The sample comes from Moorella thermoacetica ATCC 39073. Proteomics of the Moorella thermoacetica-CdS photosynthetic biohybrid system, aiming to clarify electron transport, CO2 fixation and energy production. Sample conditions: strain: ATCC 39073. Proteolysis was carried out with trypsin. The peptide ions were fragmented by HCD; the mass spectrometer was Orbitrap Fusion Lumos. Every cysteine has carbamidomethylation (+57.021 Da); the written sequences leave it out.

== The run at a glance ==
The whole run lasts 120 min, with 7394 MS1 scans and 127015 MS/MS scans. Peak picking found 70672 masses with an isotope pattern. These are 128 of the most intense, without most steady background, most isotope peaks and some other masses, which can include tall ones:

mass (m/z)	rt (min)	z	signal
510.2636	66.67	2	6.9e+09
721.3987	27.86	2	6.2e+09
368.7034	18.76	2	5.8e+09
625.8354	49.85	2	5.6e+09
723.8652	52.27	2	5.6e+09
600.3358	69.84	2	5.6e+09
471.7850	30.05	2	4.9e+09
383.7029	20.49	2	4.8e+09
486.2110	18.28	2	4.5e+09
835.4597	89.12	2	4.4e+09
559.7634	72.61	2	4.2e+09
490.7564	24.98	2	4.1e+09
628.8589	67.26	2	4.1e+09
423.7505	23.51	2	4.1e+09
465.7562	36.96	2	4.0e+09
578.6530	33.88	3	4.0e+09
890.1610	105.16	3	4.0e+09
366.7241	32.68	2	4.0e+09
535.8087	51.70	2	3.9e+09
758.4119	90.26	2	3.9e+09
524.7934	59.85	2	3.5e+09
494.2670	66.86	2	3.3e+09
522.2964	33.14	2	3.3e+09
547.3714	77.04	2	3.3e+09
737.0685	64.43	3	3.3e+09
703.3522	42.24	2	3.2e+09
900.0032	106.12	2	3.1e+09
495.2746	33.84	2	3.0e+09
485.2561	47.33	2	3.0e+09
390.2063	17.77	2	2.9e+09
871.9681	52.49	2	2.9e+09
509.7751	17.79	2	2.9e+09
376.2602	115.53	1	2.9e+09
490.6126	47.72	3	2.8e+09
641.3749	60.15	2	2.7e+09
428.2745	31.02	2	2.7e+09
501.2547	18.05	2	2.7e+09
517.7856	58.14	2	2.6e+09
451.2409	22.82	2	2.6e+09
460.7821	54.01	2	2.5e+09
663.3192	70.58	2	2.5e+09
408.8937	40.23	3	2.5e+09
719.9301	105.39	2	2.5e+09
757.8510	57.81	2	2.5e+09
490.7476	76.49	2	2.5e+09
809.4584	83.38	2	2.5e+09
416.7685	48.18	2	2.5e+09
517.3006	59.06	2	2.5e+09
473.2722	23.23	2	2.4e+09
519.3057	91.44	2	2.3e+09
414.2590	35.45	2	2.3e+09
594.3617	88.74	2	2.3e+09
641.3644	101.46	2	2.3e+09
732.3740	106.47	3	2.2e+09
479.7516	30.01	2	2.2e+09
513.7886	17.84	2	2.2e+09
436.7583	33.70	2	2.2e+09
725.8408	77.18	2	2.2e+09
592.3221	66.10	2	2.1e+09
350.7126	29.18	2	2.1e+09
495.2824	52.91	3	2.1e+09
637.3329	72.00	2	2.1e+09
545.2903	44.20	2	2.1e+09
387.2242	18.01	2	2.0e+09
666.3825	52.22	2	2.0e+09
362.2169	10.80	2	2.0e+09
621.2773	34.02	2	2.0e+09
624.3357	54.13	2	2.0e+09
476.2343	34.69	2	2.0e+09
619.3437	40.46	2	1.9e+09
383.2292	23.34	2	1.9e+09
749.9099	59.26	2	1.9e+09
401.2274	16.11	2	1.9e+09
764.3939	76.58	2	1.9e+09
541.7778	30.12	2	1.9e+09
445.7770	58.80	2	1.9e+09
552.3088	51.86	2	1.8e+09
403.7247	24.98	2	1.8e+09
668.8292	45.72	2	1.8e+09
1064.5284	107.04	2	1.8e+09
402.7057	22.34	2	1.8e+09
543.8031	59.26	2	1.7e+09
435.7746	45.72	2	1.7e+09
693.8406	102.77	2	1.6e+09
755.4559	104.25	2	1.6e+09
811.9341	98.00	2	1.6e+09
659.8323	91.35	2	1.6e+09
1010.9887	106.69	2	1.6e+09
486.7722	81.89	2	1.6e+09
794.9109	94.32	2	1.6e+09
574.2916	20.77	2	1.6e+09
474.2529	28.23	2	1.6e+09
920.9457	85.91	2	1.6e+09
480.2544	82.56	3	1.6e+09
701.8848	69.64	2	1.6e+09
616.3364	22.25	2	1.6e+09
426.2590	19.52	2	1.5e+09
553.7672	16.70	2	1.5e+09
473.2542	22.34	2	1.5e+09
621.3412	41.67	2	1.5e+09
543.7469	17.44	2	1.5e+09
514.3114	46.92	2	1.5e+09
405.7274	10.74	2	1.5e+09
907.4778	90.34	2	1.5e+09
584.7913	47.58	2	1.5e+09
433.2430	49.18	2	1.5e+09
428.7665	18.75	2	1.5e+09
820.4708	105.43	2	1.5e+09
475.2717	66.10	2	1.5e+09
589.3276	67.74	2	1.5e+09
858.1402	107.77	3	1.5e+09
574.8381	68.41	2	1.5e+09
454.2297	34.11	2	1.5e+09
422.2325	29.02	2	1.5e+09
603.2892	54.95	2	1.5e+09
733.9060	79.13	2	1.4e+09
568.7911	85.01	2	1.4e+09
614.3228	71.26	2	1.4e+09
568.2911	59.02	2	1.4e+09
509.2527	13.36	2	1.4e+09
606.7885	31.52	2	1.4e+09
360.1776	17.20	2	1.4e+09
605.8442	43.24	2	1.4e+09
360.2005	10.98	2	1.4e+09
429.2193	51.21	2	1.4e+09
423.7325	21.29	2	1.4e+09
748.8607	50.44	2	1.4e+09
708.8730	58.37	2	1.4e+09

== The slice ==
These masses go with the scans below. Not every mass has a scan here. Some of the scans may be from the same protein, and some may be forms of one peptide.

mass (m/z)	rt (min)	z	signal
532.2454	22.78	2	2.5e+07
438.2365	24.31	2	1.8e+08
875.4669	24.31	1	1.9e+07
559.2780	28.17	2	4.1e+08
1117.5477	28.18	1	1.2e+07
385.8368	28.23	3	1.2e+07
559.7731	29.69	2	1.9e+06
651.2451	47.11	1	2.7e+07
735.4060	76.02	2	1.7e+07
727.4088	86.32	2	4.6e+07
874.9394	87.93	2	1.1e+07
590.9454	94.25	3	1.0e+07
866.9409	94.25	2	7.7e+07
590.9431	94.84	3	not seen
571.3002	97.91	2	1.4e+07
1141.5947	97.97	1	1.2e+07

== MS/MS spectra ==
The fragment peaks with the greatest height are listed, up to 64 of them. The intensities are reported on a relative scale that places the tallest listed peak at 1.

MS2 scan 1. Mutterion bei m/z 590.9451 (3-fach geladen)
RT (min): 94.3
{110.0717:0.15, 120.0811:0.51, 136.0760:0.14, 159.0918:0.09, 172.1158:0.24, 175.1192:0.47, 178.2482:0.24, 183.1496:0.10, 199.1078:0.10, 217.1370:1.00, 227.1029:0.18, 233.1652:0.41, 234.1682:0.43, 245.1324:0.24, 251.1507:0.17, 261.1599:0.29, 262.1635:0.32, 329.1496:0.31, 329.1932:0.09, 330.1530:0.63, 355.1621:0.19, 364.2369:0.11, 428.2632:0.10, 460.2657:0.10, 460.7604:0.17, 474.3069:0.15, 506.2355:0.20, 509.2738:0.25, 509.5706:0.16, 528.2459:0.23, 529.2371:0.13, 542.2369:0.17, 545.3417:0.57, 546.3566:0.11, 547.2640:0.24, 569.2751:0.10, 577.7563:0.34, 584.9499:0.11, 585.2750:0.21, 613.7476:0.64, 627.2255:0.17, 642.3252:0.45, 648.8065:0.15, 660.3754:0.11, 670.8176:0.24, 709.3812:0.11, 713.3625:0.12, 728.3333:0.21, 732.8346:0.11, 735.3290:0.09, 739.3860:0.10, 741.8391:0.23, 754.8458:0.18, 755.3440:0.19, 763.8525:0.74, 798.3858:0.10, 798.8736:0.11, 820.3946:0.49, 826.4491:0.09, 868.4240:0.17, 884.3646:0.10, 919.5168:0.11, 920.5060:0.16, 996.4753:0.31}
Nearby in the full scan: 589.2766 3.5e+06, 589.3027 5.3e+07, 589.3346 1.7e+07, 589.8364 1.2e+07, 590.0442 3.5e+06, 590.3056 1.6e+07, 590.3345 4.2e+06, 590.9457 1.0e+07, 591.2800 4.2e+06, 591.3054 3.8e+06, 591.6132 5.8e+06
Assignment: MLADWVPPYDATVVR + a calcium ion in place of two protons (+37.947 Da) (site open) (probable, 90%)
Protein: Glutamyl-tRNA(Gln) amidotransferase subunit A (gatA, Q2RGY4)
Fragment assignments: imm. Y at 136.0760, imm. W at 159.0918, y1 at 175.1192, a2 at 217.1370, b2 at 245.1324, y4 at 474.3069, y13^3 at 509.5706, y9^2 at 528.2459, y5 at 545.3417, y14^3 at 547.2640, p-NH3^3 at 585.2750, y11^2 at 670.8176, y12^2 at 728.3333, y13-H2O^2 at 754.8458, y13-NH3^2 at 755.3440, y13^2 at 763.8525, y14^2 at 820.3946

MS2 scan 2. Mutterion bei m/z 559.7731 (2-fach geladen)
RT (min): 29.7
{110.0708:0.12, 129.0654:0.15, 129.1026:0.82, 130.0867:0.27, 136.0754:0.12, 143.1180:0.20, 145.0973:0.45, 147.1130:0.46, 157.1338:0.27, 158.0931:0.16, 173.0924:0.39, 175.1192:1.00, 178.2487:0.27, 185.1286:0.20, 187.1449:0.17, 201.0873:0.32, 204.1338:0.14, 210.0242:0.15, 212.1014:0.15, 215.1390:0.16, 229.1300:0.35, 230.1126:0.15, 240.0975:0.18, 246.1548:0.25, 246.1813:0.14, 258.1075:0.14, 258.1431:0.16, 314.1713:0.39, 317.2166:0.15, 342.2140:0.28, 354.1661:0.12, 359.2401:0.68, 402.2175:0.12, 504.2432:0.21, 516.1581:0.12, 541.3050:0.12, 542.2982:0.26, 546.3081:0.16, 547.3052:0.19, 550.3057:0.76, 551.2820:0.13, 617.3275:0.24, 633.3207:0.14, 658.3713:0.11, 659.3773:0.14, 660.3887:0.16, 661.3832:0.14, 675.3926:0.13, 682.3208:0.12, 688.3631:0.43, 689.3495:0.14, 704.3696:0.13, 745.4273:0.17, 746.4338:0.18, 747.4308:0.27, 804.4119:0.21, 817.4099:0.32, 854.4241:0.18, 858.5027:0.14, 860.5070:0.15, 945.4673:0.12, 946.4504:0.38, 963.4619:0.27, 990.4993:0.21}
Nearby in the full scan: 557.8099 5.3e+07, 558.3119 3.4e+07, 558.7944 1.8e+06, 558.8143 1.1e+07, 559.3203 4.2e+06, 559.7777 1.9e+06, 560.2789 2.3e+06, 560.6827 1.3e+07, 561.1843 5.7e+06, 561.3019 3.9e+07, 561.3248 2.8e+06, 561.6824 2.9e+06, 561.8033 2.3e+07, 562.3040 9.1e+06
Assignment: TAEQ(+0.98)ALEEAR (secure, 99%)
Protein: Glutamyl-tRNA(Gln) amidotransferase subunit A (gatA, Q2RGY4)
Fragment assignments: a2 at 145.0973, y1-NH3 at 158.0931, b2 at 173.0924, y1 at 175.1192, y2-NH3 at 229.1300, y2 at 246.1548, int. Q(+0.98)AL at 314.1713, y4 at 504.2432, y5 at 617.3275, y6 at 688.3631, y7 at 817.4099, y8 at 946.4504

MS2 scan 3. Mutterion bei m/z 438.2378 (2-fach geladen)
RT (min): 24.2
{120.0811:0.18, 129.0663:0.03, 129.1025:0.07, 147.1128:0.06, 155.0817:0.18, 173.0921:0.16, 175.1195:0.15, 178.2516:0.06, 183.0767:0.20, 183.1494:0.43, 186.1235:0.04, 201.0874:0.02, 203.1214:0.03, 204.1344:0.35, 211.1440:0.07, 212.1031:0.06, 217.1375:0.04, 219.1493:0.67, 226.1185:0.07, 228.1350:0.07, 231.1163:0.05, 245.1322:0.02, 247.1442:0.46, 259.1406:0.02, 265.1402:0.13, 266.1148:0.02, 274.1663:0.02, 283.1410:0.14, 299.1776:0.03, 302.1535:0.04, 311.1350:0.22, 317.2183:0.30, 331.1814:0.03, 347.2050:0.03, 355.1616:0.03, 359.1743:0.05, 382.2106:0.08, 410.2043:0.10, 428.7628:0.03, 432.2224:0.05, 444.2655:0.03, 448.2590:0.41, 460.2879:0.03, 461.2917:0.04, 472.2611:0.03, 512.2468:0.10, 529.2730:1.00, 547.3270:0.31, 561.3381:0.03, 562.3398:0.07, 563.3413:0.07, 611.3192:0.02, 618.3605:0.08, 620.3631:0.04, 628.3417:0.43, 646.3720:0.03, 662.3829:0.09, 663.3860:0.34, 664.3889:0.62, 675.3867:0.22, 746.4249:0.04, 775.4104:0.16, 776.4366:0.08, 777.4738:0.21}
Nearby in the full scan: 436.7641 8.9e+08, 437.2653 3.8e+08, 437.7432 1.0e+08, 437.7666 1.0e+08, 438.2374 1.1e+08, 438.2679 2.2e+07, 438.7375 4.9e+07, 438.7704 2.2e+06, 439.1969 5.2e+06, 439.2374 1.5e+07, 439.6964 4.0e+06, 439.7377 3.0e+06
Assignment: EAGAVMLGK (secure, 99%)
Protein: Glutamyl-tRNA(Gln) amidotransferase subunit A (gatA, Q2RGY4)
Fragment assignments: y1-H2O at 129.1025, y1 at 147.1128, a2 at 173.0921, b2-H2O at 183.0767, y2-H2O at 186.1235, b2 at 201.0874, y2 at 204.1344, int. GAV at 228.1350, y5^2 at 274.1663, int. AVM at 302.1535, b4-H2O at 311.1350, y3 at 317.2183, int. GAVM at 359.1743, b5-H2O at 410.2043, y4 at 448.2590, y5 at 547.3270, y6 at 618.3605, y7 at 675.3867, y8 at 746.4249
Probably co-isolated: VFVPQER [z=2] - y1 at 175.1195, b2 at 247.1442, y3 at 432.2224, y4 at 529.2730, y5 at 628.3417, y6 at 775.4104

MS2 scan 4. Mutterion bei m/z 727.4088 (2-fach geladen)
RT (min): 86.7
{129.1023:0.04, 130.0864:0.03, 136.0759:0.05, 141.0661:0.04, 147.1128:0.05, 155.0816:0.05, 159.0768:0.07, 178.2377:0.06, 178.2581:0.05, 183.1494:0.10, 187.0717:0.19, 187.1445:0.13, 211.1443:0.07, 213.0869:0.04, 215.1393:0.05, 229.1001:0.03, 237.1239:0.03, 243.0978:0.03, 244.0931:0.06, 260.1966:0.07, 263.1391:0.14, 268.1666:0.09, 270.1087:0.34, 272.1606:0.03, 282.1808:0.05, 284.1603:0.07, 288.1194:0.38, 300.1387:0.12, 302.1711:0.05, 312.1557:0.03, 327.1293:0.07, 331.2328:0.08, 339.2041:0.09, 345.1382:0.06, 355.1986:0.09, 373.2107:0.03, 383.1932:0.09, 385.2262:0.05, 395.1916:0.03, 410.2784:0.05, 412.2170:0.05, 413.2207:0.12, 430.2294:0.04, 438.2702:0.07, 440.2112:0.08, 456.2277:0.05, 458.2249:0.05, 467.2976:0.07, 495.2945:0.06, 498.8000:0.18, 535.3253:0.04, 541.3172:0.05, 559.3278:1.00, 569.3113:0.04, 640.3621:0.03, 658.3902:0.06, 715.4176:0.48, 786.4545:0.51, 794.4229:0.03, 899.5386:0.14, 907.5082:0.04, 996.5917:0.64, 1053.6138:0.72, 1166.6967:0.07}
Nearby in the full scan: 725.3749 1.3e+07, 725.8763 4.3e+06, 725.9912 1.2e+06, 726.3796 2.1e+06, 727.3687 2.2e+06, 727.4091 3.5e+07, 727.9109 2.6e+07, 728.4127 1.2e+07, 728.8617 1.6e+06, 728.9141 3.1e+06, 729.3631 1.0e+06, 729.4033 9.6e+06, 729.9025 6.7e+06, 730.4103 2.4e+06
Assignment: GETLGPLAGVPMALK (secure, 99%)
Protein: Glutamyl-tRNA(Gln) amidotransferase subunit A (gatA, Q2RGY4)
Fragment assignments: y1-H2O at 129.1023, y1-NH3 at 130.0864, y1 at 147.1128, int. GP at 155.0816, a2 at 159.0768, int. PL-CO at 183.1494, b2 at 187.0717, int. TL-CO at 187.1445, int. PL at 211.1443, int. TL at 215.1393, int. PM at 229.1001, y2 at 260.1966, int. LGP at 268.1666, b3-H2O at 270.1087, int. TLG at 272.1606, int. PLA at 282.1808, b3 at 288.1194, int. PMA at 300.1387, y3 at 331.2328, int. GPLA at 339.2041, b4-H2O at 383.1932, int. PMAL at 413.2207, a5 at 430.2294, int. PLAGV at 438.2702, b5-H2O at 440.2112, b5 at 458.2249, y10^2 at 498.8000, int. PLAGVP at 535.3253, y5 at 559.3278, y6 at 658.3902, y7 at 715.4176, y8 at 786.4545, y9 at 899.5386, y10 at 996.5917, y11 at 1053.6138, y12 at 1166.6967

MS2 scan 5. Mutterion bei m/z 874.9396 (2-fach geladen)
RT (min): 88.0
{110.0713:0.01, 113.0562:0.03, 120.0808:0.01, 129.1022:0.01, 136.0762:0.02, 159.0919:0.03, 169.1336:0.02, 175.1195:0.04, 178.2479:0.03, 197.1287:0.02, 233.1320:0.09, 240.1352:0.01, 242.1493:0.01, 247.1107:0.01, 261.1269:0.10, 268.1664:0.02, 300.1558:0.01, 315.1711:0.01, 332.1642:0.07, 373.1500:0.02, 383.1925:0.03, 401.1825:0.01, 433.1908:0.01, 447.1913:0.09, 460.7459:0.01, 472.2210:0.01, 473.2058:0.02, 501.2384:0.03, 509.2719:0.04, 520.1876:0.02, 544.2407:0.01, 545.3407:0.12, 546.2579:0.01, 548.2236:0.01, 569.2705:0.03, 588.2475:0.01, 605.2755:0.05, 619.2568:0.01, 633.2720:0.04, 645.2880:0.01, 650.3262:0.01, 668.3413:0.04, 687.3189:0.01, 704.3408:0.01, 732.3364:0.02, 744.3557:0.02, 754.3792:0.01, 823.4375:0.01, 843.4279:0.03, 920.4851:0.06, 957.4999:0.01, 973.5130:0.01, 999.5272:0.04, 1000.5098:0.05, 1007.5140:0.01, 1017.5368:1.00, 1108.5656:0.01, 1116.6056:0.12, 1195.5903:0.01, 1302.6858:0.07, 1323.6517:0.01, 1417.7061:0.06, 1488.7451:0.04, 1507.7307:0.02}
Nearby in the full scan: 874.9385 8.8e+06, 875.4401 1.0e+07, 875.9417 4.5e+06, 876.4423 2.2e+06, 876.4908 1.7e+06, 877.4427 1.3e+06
Assignment: M(+15.99)LADWVPPYDATVVR (secure, 99%)
Protein: Glutamyl-tRNA(Gln) amidotransferase subunit A (gatA, Q2RGY4)
Fragment assignments: imm. Y at 136.0762, imm. W at 159.0919, y1 at 175.1195, b2-CH4SO at 197.1287, a2 at 233.1320, b2 at 261.1269, b3-CH4SO at 268.1664, int. LAD at 300.1558, b3 at 332.1642, int. ADW at 373.1500, b4-CH4SO at 383.1925, int. DWV at 401.1825, b4 at 447.1913, y8^2 at 460.7459, int. ADWV at 472.2210, int. PPYD at 473.2058, y9^2 at 509.2719, int. PPYDA at 544.2407, y5 at 545.3407, b5-CH4SO at 569.2705, a5 at 605.2755, b5 at 633.2720, int. PPYDAT at 645.2880, b6-CH4SO at 668.3413, a6 at 704.3408, b6 at 732.3364, y7 at 823.4375, y8 at 920.4851, y9-H2O at 999.5272, y9-NH3 at 1000.5098, y9 at 1017.5368, y10 at 1116.6056, y11 at 1302.6858, y12 at 1417.7061, y13 at 1488.7451

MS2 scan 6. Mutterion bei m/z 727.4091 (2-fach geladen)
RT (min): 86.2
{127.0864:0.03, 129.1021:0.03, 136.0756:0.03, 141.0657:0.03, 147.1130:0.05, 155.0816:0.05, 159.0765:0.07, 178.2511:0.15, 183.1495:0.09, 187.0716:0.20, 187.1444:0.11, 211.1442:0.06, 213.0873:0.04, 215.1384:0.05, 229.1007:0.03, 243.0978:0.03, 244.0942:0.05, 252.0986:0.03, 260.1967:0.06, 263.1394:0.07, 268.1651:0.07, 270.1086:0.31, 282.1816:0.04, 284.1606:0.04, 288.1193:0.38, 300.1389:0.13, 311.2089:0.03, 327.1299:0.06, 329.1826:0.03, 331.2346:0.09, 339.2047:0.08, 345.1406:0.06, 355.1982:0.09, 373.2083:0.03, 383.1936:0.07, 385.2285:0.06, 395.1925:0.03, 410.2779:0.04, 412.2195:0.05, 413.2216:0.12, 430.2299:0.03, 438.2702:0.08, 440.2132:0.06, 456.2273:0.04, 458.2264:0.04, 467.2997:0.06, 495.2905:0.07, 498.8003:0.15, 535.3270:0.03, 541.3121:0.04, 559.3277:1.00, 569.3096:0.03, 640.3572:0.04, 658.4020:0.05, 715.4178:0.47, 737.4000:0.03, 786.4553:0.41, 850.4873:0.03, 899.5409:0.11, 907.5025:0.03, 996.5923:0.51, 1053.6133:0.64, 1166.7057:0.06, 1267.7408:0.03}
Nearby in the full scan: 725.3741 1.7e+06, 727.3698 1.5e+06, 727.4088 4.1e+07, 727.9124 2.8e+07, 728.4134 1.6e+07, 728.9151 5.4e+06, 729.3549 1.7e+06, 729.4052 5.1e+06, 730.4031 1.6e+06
The same precursor as scan 4 and at about the same time. Recurring here: scan 4's y6, y7, y8, y9, y10, y10^2, y11 and y12.
Assignment: GETLGPLAGVPMALK (secure, 99%)
Protein: Glutamyl-tRNA(Gln) amidotransferase subunit A (gatA, Q2RGY4)
Fragment assignments: int. GP-CO at 127.0864, y1-H2O at 129.1021, y1 at 147.1130, int. GP at 155.0816, a2 at 159.0765, int. PL-CO at 183.1495, b2 at 187.0716, int. TL-CO at 187.1444, int. PL at 211.1442, int. TL at 215.1384, int. PM at 229.1007, y2 at 260.1967, int. LGP at 268.1651, b3-H2O at 270.1086, int. PLA at 282.1816, b3 at 288.1193, int. PMA at 300.1389, y3 at 331.2346, int. GPLA at 339.2047, b4-H2O at 383.1936, int. PMAL at 413.2216, a5 at 430.2299, int. PLAGV at 438.2702, b5-H2O at 440.2132, b5 at 458.2264, y10^2 at 498.8003, int. PLAGVP at 535.3270, y5 at 559.3277, y6 at 658.4020, y7 at 715.4178, y8 at 786.4553, y9 at 899.5409, y10 at 996.5923, y11 at 1053.6133, y12 at 1166.7057, y13 at 1267.7408

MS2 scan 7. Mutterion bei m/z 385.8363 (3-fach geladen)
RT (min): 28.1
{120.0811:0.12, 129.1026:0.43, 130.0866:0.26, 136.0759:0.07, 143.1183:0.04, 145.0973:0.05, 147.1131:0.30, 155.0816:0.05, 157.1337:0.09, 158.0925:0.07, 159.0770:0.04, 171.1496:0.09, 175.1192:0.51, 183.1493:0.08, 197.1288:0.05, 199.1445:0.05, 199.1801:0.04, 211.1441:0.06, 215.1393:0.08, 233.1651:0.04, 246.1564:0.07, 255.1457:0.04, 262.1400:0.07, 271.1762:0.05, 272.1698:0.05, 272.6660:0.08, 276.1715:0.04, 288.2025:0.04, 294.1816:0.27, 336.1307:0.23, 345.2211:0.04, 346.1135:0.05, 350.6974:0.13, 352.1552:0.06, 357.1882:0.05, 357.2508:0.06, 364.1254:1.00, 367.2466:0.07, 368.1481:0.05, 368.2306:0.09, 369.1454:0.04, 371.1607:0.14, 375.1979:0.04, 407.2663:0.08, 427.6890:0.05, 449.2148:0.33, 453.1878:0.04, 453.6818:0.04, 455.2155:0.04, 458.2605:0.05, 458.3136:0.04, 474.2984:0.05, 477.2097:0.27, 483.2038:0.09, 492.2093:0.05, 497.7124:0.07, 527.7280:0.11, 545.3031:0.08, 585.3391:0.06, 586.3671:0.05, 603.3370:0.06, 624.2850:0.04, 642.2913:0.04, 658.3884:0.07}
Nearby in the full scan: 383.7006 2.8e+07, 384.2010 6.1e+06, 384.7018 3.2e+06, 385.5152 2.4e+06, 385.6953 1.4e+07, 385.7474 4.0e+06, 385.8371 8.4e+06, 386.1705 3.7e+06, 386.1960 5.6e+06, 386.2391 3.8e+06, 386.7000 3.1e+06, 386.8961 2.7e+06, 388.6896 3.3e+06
Assignment: TAEQALEEAR, carrying a calcium ion in place of two protons (+37.947 Da) at an undetermined site (probable, 90%)
Protein: Glutamyl-tRNA(Gln) amidotransferase subunit A (gatA, Q2RGY4)
Fragment assignments: a2 at 145.0973, b2-H2O at 155.0816, y1-NH3 at 158.0925, y1 at 175.1192, y2 at 246.1564, y9^3 at 352.1552, y3-H2O at 357.1882, y3 at 375.1979, y7^2 at 427.6890, y8-H2O^2 at 483.2038, y8^2 at 492.2093, y9^2 at 527.7280

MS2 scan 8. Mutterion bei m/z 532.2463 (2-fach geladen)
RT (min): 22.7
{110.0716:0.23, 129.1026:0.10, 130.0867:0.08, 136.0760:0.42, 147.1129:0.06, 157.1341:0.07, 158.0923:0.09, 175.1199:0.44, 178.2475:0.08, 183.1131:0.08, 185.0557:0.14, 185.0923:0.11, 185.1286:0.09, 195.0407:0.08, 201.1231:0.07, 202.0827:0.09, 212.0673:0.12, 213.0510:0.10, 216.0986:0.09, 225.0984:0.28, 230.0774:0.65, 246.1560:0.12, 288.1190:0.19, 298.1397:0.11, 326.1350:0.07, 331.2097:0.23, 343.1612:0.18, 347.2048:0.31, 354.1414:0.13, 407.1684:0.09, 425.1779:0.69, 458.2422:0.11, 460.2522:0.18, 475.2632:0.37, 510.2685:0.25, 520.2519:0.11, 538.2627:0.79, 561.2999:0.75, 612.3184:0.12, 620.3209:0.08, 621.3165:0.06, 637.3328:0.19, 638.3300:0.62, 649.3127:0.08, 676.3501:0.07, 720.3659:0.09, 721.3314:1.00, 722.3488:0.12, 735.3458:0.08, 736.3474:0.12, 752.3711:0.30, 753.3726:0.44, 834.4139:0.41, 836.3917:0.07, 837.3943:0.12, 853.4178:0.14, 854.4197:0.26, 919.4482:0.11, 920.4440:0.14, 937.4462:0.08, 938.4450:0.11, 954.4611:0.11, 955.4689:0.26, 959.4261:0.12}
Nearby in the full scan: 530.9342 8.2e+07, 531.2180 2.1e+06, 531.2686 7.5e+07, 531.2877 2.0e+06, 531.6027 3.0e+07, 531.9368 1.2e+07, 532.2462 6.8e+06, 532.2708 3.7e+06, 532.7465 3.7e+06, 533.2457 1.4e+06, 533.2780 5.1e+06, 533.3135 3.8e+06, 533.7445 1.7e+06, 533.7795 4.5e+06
Assignment: DNLCTEGVR (secure, 99%)
Protein: Glutamyl-tRNA(Gln) amidotransferase subunit A (gatA, Q2RGY4)
Fragment assignments: y1-NH3 at 158.0923, y1 at 175.1199, a2 at 202.0827, b2-H2O at 212.0673, b2-NH3 at 213.0510, b2 at 230.0774, int. TEG at 288.1190, b3-NH3 at 326.1350, y3 at 331.2097, b3 at 343.1612, y4 at 460.2522, y5 at 561.2999, y6 at 721.3314, y7 at 834.4139
Probably co-isolated: HSEAIVTTNYQTAR [z=3] - b2 at 225.0984, y2 at 246.1560, y3 at 347.2048, b3 at 354.1414, b4 at 425.1779, y4 at 475.2632, b5 at 538.2627, b6 at 637.3328, y5 at 638.3300, y6 at 752.3711, y7 at 853.4178, y8 at 954.4611

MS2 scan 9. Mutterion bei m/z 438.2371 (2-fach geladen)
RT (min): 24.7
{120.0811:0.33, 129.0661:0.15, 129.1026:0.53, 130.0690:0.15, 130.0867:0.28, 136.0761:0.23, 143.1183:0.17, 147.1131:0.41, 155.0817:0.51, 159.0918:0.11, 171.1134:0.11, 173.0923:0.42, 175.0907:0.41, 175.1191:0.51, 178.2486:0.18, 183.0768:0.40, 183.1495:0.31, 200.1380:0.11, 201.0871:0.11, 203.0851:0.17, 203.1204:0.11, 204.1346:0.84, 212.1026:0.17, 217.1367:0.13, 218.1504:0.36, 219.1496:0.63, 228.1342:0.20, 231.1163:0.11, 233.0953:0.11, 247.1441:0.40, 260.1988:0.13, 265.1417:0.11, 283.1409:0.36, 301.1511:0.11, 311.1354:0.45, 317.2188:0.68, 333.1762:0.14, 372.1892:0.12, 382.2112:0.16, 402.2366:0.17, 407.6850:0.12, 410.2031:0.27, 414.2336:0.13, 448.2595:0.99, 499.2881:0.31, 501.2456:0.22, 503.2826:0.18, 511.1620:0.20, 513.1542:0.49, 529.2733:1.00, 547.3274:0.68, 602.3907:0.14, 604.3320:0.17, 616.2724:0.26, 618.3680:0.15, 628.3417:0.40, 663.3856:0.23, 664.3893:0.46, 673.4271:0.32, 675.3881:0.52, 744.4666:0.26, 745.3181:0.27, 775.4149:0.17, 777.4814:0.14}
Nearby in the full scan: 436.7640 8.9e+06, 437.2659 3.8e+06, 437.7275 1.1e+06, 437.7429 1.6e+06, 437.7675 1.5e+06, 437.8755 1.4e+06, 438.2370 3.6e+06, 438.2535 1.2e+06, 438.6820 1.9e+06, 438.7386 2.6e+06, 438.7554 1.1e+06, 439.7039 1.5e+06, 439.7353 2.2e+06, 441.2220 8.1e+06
Same precursor as scan 3 and at about the same time. Shared peaks include scan 3's b2, y1, y2, y3, y4, y5, y6 and y7.
Assignment: EAGAVMLGK (secure, 99%)
Protein: Glutamyl-tRNA(Gln) amidotransferase subunit A (gatA, Q2RGY4)
Fragment assignments: y1-H2O at 129.1026, y1-NH3 at 130.0867, y1 at 147.1131, a2 at 173.0923, b2-H2O at 183.0768, b2 at 201.0871, y2 at 204.1346, int. GAV at 228.1342, b4-H2O at 311.1354, y3 at 317.2188, b5-H2O at 410.2031, y4 at 448.2595, y5 at 547.3274, y6 at 618.3680, y7 at 675.3881

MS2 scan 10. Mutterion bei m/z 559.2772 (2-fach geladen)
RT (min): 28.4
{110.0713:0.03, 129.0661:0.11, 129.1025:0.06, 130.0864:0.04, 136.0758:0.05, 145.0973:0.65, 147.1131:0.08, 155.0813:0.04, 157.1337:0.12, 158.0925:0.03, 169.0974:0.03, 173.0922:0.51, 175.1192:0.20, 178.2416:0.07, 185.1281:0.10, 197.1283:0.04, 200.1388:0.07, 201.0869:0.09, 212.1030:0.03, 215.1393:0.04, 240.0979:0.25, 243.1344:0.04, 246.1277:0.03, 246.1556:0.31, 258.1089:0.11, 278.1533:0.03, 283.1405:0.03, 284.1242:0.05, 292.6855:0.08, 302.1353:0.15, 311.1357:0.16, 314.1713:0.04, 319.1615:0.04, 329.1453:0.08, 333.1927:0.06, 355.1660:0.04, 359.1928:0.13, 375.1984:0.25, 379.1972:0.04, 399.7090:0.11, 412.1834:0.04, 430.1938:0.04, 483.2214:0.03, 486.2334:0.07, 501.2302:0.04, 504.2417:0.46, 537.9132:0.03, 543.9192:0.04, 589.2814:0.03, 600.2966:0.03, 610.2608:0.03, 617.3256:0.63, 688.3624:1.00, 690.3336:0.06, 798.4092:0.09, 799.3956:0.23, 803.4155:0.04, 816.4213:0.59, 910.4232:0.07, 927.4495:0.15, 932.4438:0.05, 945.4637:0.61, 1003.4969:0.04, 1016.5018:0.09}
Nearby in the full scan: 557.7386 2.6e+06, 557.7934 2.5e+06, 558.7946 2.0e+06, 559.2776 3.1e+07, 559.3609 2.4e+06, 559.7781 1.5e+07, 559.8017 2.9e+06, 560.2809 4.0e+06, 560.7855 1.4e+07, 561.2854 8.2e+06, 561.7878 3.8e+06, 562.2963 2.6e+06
Relative to scan 2, this peptide measures about 0.99 Da lighter. Shared peaks include that scan's b2, y1, y2, y4, y5 and y6. Moved by the same mass: that scan's y7 to 816.4213, y8 to 945.4637.
Assignment: TAEQALEEAR (secure, 99%)
Protein: Glutamyl-tRNA(Gln) amidotransferase subunit A (gatA, Q2RGY4)
Fragment assignments: a2 at 145.0973, b2-H2O at 155.0813, int. AL-CO at 157.1337, y1-NH3 at 158.0925, b2 at 173.0922, y1 at 175.1192, int. AL at 185.1281, int. AE at 201.0869, int. LE-CO at 215.1393, int. EQ-H2O at 240.0979, int. LE at 243.1344, y2 at 246.1556, int. EQ at 258.1089, b3-H2O at 284.1242, b3 at 302.1353, int. AEQ-H2O at 311.1357, int. ALE at 314.1713, int. AEQ at 329.1453, y3 at 375.1984, y7-H2O^2 at 399.7090, b4-H2O at 412.1834, b4 at 430.1938, b5-H2O at 483.2214, y4-H2O at 486.2334, b5 at 501.2302, y4 at 504.2417, y5-NH3 at 600.2966, y5 at 617.3256, y6 at 688.3624, y7-H2O at 798.4092, y7-NH3 at 799.3956, y7 at 816.4213, y8-H2O at 927.4495, y8 at 945.4637, y9 at 1016.5018

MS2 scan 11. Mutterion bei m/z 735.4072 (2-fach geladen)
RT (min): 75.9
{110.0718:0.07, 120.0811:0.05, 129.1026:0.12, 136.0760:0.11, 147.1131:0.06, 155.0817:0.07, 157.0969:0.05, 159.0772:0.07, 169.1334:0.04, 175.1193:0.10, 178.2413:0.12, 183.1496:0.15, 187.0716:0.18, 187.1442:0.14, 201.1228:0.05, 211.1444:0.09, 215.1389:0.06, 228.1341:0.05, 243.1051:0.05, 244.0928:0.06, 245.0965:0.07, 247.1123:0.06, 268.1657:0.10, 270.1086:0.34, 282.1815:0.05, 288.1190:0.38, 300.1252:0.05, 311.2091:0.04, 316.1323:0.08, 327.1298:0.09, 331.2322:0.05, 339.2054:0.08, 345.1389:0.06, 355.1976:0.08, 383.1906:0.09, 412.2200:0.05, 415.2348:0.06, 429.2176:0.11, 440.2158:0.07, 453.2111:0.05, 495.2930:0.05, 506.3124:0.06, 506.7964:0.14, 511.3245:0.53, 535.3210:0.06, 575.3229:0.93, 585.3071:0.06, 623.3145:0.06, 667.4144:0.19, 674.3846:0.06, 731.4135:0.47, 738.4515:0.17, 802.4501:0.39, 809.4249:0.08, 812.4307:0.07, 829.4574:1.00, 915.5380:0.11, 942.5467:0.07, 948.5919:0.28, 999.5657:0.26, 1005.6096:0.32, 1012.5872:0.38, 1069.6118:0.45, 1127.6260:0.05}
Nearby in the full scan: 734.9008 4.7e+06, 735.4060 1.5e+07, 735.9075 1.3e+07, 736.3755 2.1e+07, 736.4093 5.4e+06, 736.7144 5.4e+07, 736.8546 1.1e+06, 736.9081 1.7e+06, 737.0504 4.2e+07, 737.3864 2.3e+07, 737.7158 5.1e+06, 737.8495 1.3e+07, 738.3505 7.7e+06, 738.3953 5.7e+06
Against scan 6, this peptide measures about 16.00 Da heavier. The peaks in common include scan 6's b2, b3, y1 and y3. Moved by the same mass: that scan's y5 to 575.3229, y6 to 674.3846, y7 to 731.4135, y8 to 802.4501, y9 to 915.5380.
Assignment: GETLGPLAGVPM(+15.99)ALK (secure, 99%)
Protein: Glutamyl-tRNA(Gln) amidotransferase subunit A (gatA, Q2RGY4)
Fragment assignments: y1-H2O at 129.1026, y1 at 147.1131, int. GP at 155.0817, a2 at 159.0772, int. PL-CO at 183.1496, b2 at 187.0716, int. TL-CO at 187.1442, int. PL at 211.1444, int. TL at 215.1389, int. PM(+15.99) at 245.0965, int. LGP at 268.1657, b3-H2O at 270.1086, int. PLA at 282.1815, b3 at 288.1190, int. PM(+15.99)A at 316.1323, y3 at 331.2322, int. GPLA at 339.2054, b4-H2O at 383.1906, int. PM(+15.99)AL at 429.2176, b5-H2O at 440.2158, y10^2 at 506.7964, y5-CH4SO at 511.3245, int. PLAGVP at 535.3210, y5 at 575.3229, y7-CH4SO at 667.4144, y6 at 674.3846, y7 at 731.4135, y8-CH4SO at 738.4515, y8 at 802.4501, y9 at 915.5380, y10-CH4SO at 948.5919, y11-CH4SO at 1005.6096, y10 at 1012.5872, y11 at 1069.6118
Probably co-isolated: GVANQGLPPELAFR [z=2] - b2 at 157.0969, y1 at 175.1193, b3 at 228.1341, y4 at 506.3124, y7 at 829.4574, y8 at 942.5467, y9 at 999.5657, y10 at 1127.6260

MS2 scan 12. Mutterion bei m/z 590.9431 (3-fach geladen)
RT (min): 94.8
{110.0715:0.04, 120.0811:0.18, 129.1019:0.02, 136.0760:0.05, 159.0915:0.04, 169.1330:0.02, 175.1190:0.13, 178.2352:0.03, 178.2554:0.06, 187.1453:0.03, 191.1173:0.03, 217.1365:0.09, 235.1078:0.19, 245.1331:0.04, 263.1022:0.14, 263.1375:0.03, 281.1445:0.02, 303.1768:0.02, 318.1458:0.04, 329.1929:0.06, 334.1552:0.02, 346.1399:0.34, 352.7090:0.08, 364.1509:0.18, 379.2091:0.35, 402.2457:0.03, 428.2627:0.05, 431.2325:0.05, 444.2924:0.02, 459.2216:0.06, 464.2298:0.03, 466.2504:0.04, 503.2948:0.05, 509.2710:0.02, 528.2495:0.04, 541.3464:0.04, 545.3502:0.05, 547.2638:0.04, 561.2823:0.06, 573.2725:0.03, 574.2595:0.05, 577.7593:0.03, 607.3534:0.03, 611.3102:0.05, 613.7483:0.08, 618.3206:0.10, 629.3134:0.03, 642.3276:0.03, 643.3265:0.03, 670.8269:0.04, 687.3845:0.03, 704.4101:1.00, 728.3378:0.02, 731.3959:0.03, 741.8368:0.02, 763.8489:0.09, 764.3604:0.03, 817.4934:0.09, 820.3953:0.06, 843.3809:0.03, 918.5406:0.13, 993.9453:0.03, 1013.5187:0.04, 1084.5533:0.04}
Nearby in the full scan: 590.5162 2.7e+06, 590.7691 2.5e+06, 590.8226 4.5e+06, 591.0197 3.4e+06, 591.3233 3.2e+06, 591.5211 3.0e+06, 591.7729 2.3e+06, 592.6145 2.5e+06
Assignment: MLADWVPPYDATVVR, carrying a calcium ion in place of two protons (+37.947 Da) at an undetermined site (uncertain, 40%); alternatively another sequence or form (uncertain, 60%)
Protein: Glutamyl-tRNA(Gln) amidotransferase subunit A (gatA, Q2RGY4), if the peptide is right
Fragment assignments: imm. Y at 136.0760, imm. W at 159.0915, y1 at 175.1190, a2 at 217.1365, b2 at 245.1331, y9^2 at 528.2495, y5 at 545.3502, y14^3 at 547.2638, y11^2 at 670.8269, y12^2 at 728.3378, y13^2 at 763.8489, y14^2 at 820.3953, y7-H2O at 843.3809

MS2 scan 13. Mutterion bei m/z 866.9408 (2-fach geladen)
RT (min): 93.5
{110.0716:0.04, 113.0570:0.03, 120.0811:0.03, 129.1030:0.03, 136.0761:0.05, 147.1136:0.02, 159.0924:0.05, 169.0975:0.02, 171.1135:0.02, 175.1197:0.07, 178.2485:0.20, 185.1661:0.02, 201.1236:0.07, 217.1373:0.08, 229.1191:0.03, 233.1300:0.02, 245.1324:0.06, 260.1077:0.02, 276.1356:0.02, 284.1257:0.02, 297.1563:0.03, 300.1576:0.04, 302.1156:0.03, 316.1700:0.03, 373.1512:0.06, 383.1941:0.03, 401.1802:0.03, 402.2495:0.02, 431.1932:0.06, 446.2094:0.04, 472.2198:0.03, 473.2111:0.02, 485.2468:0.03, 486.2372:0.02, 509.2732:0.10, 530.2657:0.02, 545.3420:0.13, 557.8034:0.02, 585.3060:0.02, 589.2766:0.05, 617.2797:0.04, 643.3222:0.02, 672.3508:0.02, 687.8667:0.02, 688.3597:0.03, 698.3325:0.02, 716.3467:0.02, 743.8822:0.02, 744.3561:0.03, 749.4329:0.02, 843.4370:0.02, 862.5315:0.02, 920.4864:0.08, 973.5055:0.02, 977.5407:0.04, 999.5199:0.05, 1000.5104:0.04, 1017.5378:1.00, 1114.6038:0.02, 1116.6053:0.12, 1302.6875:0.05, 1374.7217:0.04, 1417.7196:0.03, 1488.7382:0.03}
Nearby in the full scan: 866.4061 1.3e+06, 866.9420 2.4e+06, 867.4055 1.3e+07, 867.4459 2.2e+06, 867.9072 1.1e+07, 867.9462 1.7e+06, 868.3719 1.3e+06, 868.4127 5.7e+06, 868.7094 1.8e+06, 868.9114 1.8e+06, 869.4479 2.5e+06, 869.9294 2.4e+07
Compared with scan 5, the neutral mass is about 16.00 Da lighter. Shared peaks include that scan's y5, y8, y9, y9^2, y10, y11, y12 and y13. Moved by the same mass: scan 5's b2 to 245.1324, b3 to 316.1700, b4 to 431.1932, b5 to 617.2797, b6 to 716.3467.
Assignment: MLADWVPPYDATVVR (secure, 99%)
Protein: Glutamyl-tRNA(Gln) amidotransferase subunit A (gatA, Q2RGY4)
Fragment assignments: imm. Y at 136.0761, imm. W at 159.0924, y1 at 175.1197, int. TV at 201.1236, a2 at 217.1373, b2 at 245.1324, int. LAD at 300.1576, int. DW at 302.1156, b3 at 316.1700, int. ADW at 373.1512, int. DWV at 401.1802, b4 at 431.1932, int. ADWV at 472.2198, int. LADW at 486.2372, y9^2 at 509.2732, y5 at 545.3420, b5 at 617.2797, b6-H2O at 698.3325, b6 at 716.3467, y8 at 920.4864, y9-H2O at 999.5199, y9-NH3 at 1000.5104, y9 at 1017.5378, y10 at 1116.6053, y11 at 1302.6875, y12 at 1417.7196, y13 at 1488.7382

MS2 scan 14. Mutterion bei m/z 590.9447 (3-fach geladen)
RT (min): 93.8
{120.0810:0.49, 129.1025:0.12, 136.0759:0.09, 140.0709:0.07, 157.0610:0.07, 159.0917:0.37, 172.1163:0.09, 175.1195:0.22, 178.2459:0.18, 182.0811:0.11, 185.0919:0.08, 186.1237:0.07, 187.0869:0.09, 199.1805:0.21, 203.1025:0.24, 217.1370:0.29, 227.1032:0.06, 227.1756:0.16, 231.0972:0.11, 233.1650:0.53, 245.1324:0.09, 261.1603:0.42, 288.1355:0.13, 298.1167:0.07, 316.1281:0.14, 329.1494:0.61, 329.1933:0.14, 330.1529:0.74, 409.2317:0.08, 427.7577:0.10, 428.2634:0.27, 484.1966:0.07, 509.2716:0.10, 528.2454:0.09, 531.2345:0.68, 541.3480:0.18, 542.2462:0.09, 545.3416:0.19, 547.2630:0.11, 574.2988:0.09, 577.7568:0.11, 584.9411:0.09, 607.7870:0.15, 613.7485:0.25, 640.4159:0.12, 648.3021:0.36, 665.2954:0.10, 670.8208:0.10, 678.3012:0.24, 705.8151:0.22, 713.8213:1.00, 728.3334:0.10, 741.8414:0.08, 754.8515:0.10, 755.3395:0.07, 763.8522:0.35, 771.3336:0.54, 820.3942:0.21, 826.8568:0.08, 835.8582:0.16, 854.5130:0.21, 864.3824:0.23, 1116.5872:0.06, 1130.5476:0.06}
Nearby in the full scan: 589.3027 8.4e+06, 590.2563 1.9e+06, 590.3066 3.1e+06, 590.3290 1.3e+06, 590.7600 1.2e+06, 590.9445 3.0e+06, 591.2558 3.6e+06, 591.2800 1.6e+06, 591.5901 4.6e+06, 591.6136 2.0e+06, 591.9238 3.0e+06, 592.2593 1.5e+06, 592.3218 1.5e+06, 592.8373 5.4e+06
Same precursor as scan 1 and at about the same time. A modification may sit on another residue here, which would move the fragments between the two sites. Shared peaks include that scan's b2, y1, y5, y12^2, y13^2, y14^2 and y14^3.
Assignment: MLADWVPPYDATVVR, carrying a calcium ion in place of two protons (+37.947 Da) at an undetermined site (favoured, 65%); alternatively another sequence or form (outside chance, 35%)
Protein: Glutamyl-tRNA(Gln) amidotransferase subunit A (gatA, Q2RGY4), if the peptide is right
Fragment assignments: imm. Y at 136.0759, imm. W at 159.0917, y1 at 175.1195, a2 at 217.1370, b2 at 245.1324, y9^2 at 509.2716, y5 at 545.3416, y14^3 at 547.2630, p-H2O^3 at 584.9411, y12^2 at 728.3334, y13-H2O^2 at 754.8515, y13-NH3^2 at 755.3395, y13^2 at 763.8522, y14^2 at 820.3942

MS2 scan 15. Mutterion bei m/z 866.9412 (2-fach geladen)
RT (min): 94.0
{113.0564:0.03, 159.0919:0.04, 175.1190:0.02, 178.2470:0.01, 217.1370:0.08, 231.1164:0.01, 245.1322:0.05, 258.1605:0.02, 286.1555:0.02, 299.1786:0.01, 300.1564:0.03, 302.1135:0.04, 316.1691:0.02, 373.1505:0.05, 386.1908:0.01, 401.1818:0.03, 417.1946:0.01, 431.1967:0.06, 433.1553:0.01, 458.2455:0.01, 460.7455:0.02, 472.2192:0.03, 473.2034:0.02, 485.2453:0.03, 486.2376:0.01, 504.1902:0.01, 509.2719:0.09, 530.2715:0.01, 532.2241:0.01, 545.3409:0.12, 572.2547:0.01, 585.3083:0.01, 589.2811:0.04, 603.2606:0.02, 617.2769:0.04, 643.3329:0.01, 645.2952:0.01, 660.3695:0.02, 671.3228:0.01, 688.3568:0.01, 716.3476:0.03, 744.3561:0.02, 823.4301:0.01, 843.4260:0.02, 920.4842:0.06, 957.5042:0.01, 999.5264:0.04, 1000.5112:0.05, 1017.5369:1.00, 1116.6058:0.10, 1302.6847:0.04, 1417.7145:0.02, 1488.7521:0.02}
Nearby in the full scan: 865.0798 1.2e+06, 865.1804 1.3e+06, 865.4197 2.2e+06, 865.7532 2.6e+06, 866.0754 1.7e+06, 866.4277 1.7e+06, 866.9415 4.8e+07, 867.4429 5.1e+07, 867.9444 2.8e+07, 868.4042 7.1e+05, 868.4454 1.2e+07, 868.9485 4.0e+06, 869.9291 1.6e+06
The same precursor as scan 13. Recurring here: that scan's y5, y8, y9, y9^2, y10, y11, y12 and y13.
Assignment: MLADWVPPYDATVVR (secure, 99%)
Protein: Glutamyl-tRNA(Gln) amidotransferase subunit A (gatA, Q2RGY4)
Fragment assignments: imm. W at 159.0919, y1 at 175.1190, a2 at 217.1370, b2 at 245.1322, int. WV-CO at 258.1605, int. WV at 286.1555, int. LAD at 300.1564, int. DW at 302.1135, b3 at 316.1691, int. ADW at 373.1505, int. DWV at 401.1818, b4 at 431.1967, y8^2 at 460.7455, int. ADWV at 472.2192, int. PPYD at 473.2034, int. LADW at 486.2376, y9^2 at 509.2719, y5 at 545.3409, a5 at 589.2811, b5 at 617.2769, y6 at 660.3695, b6 at 716.3476, y7 at 823.4301, y8 at 920.4842, y9-H2O at 999.5264, y9-NH3 at 1000.5112, y9 at 1017.5369, y10 at 1116.6058, y11 at 1302.6847, y12 at 1417.7145, y13 at 1488.7521

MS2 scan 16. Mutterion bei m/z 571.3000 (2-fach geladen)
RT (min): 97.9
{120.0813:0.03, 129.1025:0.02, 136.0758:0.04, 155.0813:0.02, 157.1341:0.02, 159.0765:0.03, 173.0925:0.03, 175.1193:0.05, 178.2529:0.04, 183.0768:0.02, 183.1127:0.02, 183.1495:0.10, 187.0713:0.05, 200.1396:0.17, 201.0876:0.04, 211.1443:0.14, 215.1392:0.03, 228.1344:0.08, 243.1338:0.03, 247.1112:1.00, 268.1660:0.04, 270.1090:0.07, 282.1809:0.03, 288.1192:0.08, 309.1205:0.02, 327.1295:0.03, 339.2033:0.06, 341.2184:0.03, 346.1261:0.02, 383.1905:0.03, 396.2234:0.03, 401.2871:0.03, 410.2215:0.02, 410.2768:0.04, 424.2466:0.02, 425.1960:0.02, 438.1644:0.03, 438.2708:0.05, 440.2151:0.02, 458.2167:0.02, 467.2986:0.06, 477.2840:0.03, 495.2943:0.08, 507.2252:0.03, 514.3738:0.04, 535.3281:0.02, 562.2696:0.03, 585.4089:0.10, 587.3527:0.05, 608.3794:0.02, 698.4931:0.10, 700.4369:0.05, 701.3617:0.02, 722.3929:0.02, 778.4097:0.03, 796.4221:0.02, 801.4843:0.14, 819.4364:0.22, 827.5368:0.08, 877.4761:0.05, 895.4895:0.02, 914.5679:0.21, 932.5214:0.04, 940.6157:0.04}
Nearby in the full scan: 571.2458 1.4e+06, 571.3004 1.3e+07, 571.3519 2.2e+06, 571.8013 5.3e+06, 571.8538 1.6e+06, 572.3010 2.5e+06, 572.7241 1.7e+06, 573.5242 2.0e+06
Relative to scan 4, the neutral mass is about 312.22 Da lighter. Shared peaks include that scan's b2 and b3. Moved by the same mass: that scan's y5 to 247.1112 (y2 here).
Assignment: GETLGPLAGVPM (probable, 85%); alternatively another sequence or form (outside chance, 15%)
Protein: Glutamyl-tRNA(Gln) amidotransferase subunit A (gatA, Q2RGY4)
Fragment assignments: a2 at 159.0765, b2 at 187.0713, int. AGV at 228.1344, y2 at 247.1112, int. LGP at 268.1660, b3-H2O at 270.1090, int. PLA at 282.1809, b3 at 288.1192, int. GPLA at 339.2033, int. LAGV at 341.2184, b4-H2O at 383.1905, int. PLAGV at 438.2708, b5-H2O at 440.2151, int. PLAGVP at 535.3281, b9-H2O at 778.4097, b9 at 796.4221, b10-H2O at 877.4761, b10 at 895.4895

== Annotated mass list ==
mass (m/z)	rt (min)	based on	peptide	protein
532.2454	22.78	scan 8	DNLCTEGVR	gatA
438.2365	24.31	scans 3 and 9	EAGAVMLGK	gatA
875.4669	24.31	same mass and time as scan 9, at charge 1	EAGAVMLGK	gatA
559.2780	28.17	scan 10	TAEQALEEAR	gatA
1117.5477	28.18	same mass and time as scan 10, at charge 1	TAEQALEEAR	gatA
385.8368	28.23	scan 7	TAEQALEEAR + a calcium ion in place of two protons (+37.947 Da) (site open)	gatA
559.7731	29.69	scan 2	TAEQ(+0.98)ALEEAR	gatA
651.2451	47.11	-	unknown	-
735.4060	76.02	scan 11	GETLGPLAGVPM(+15.99)ALK	gatA
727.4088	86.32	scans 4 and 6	GETLGPLAGVPMALK	gatA
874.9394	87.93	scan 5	M(+15.99)LADWVPPYDATVVR	gatA
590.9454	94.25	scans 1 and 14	MLADWVPPYDATVVR, carrying a calcium ion in place of two protons (+37.947 Da) at an undetermined site	gatA
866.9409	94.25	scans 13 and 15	MLADWVPPYDATVVR	gatA
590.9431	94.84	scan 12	MLADWVPPYDATVVR + a calcium ion in place of two protons (+37.947 Da) (site open) (only a guess)	gatA, if the peptide is right
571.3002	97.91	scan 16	GETLGPLAGVPM	gatA
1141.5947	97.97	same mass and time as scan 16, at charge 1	GETLGPLAGVPM	gatA

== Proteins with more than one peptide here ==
- Scans 1, 2, 3, 4, 5, 6, 7, 8, 9, 10, 11, 13, 15 and 16: 6 peptides of Glutamyl-tRNA(Gln) amidotransferase subunit A (gatA, Q2RGY4). These scans cover residues 47-56, 65-88, 95-109 and 113-121 of its 487 residues. Scans 12 and 14 may belong here too.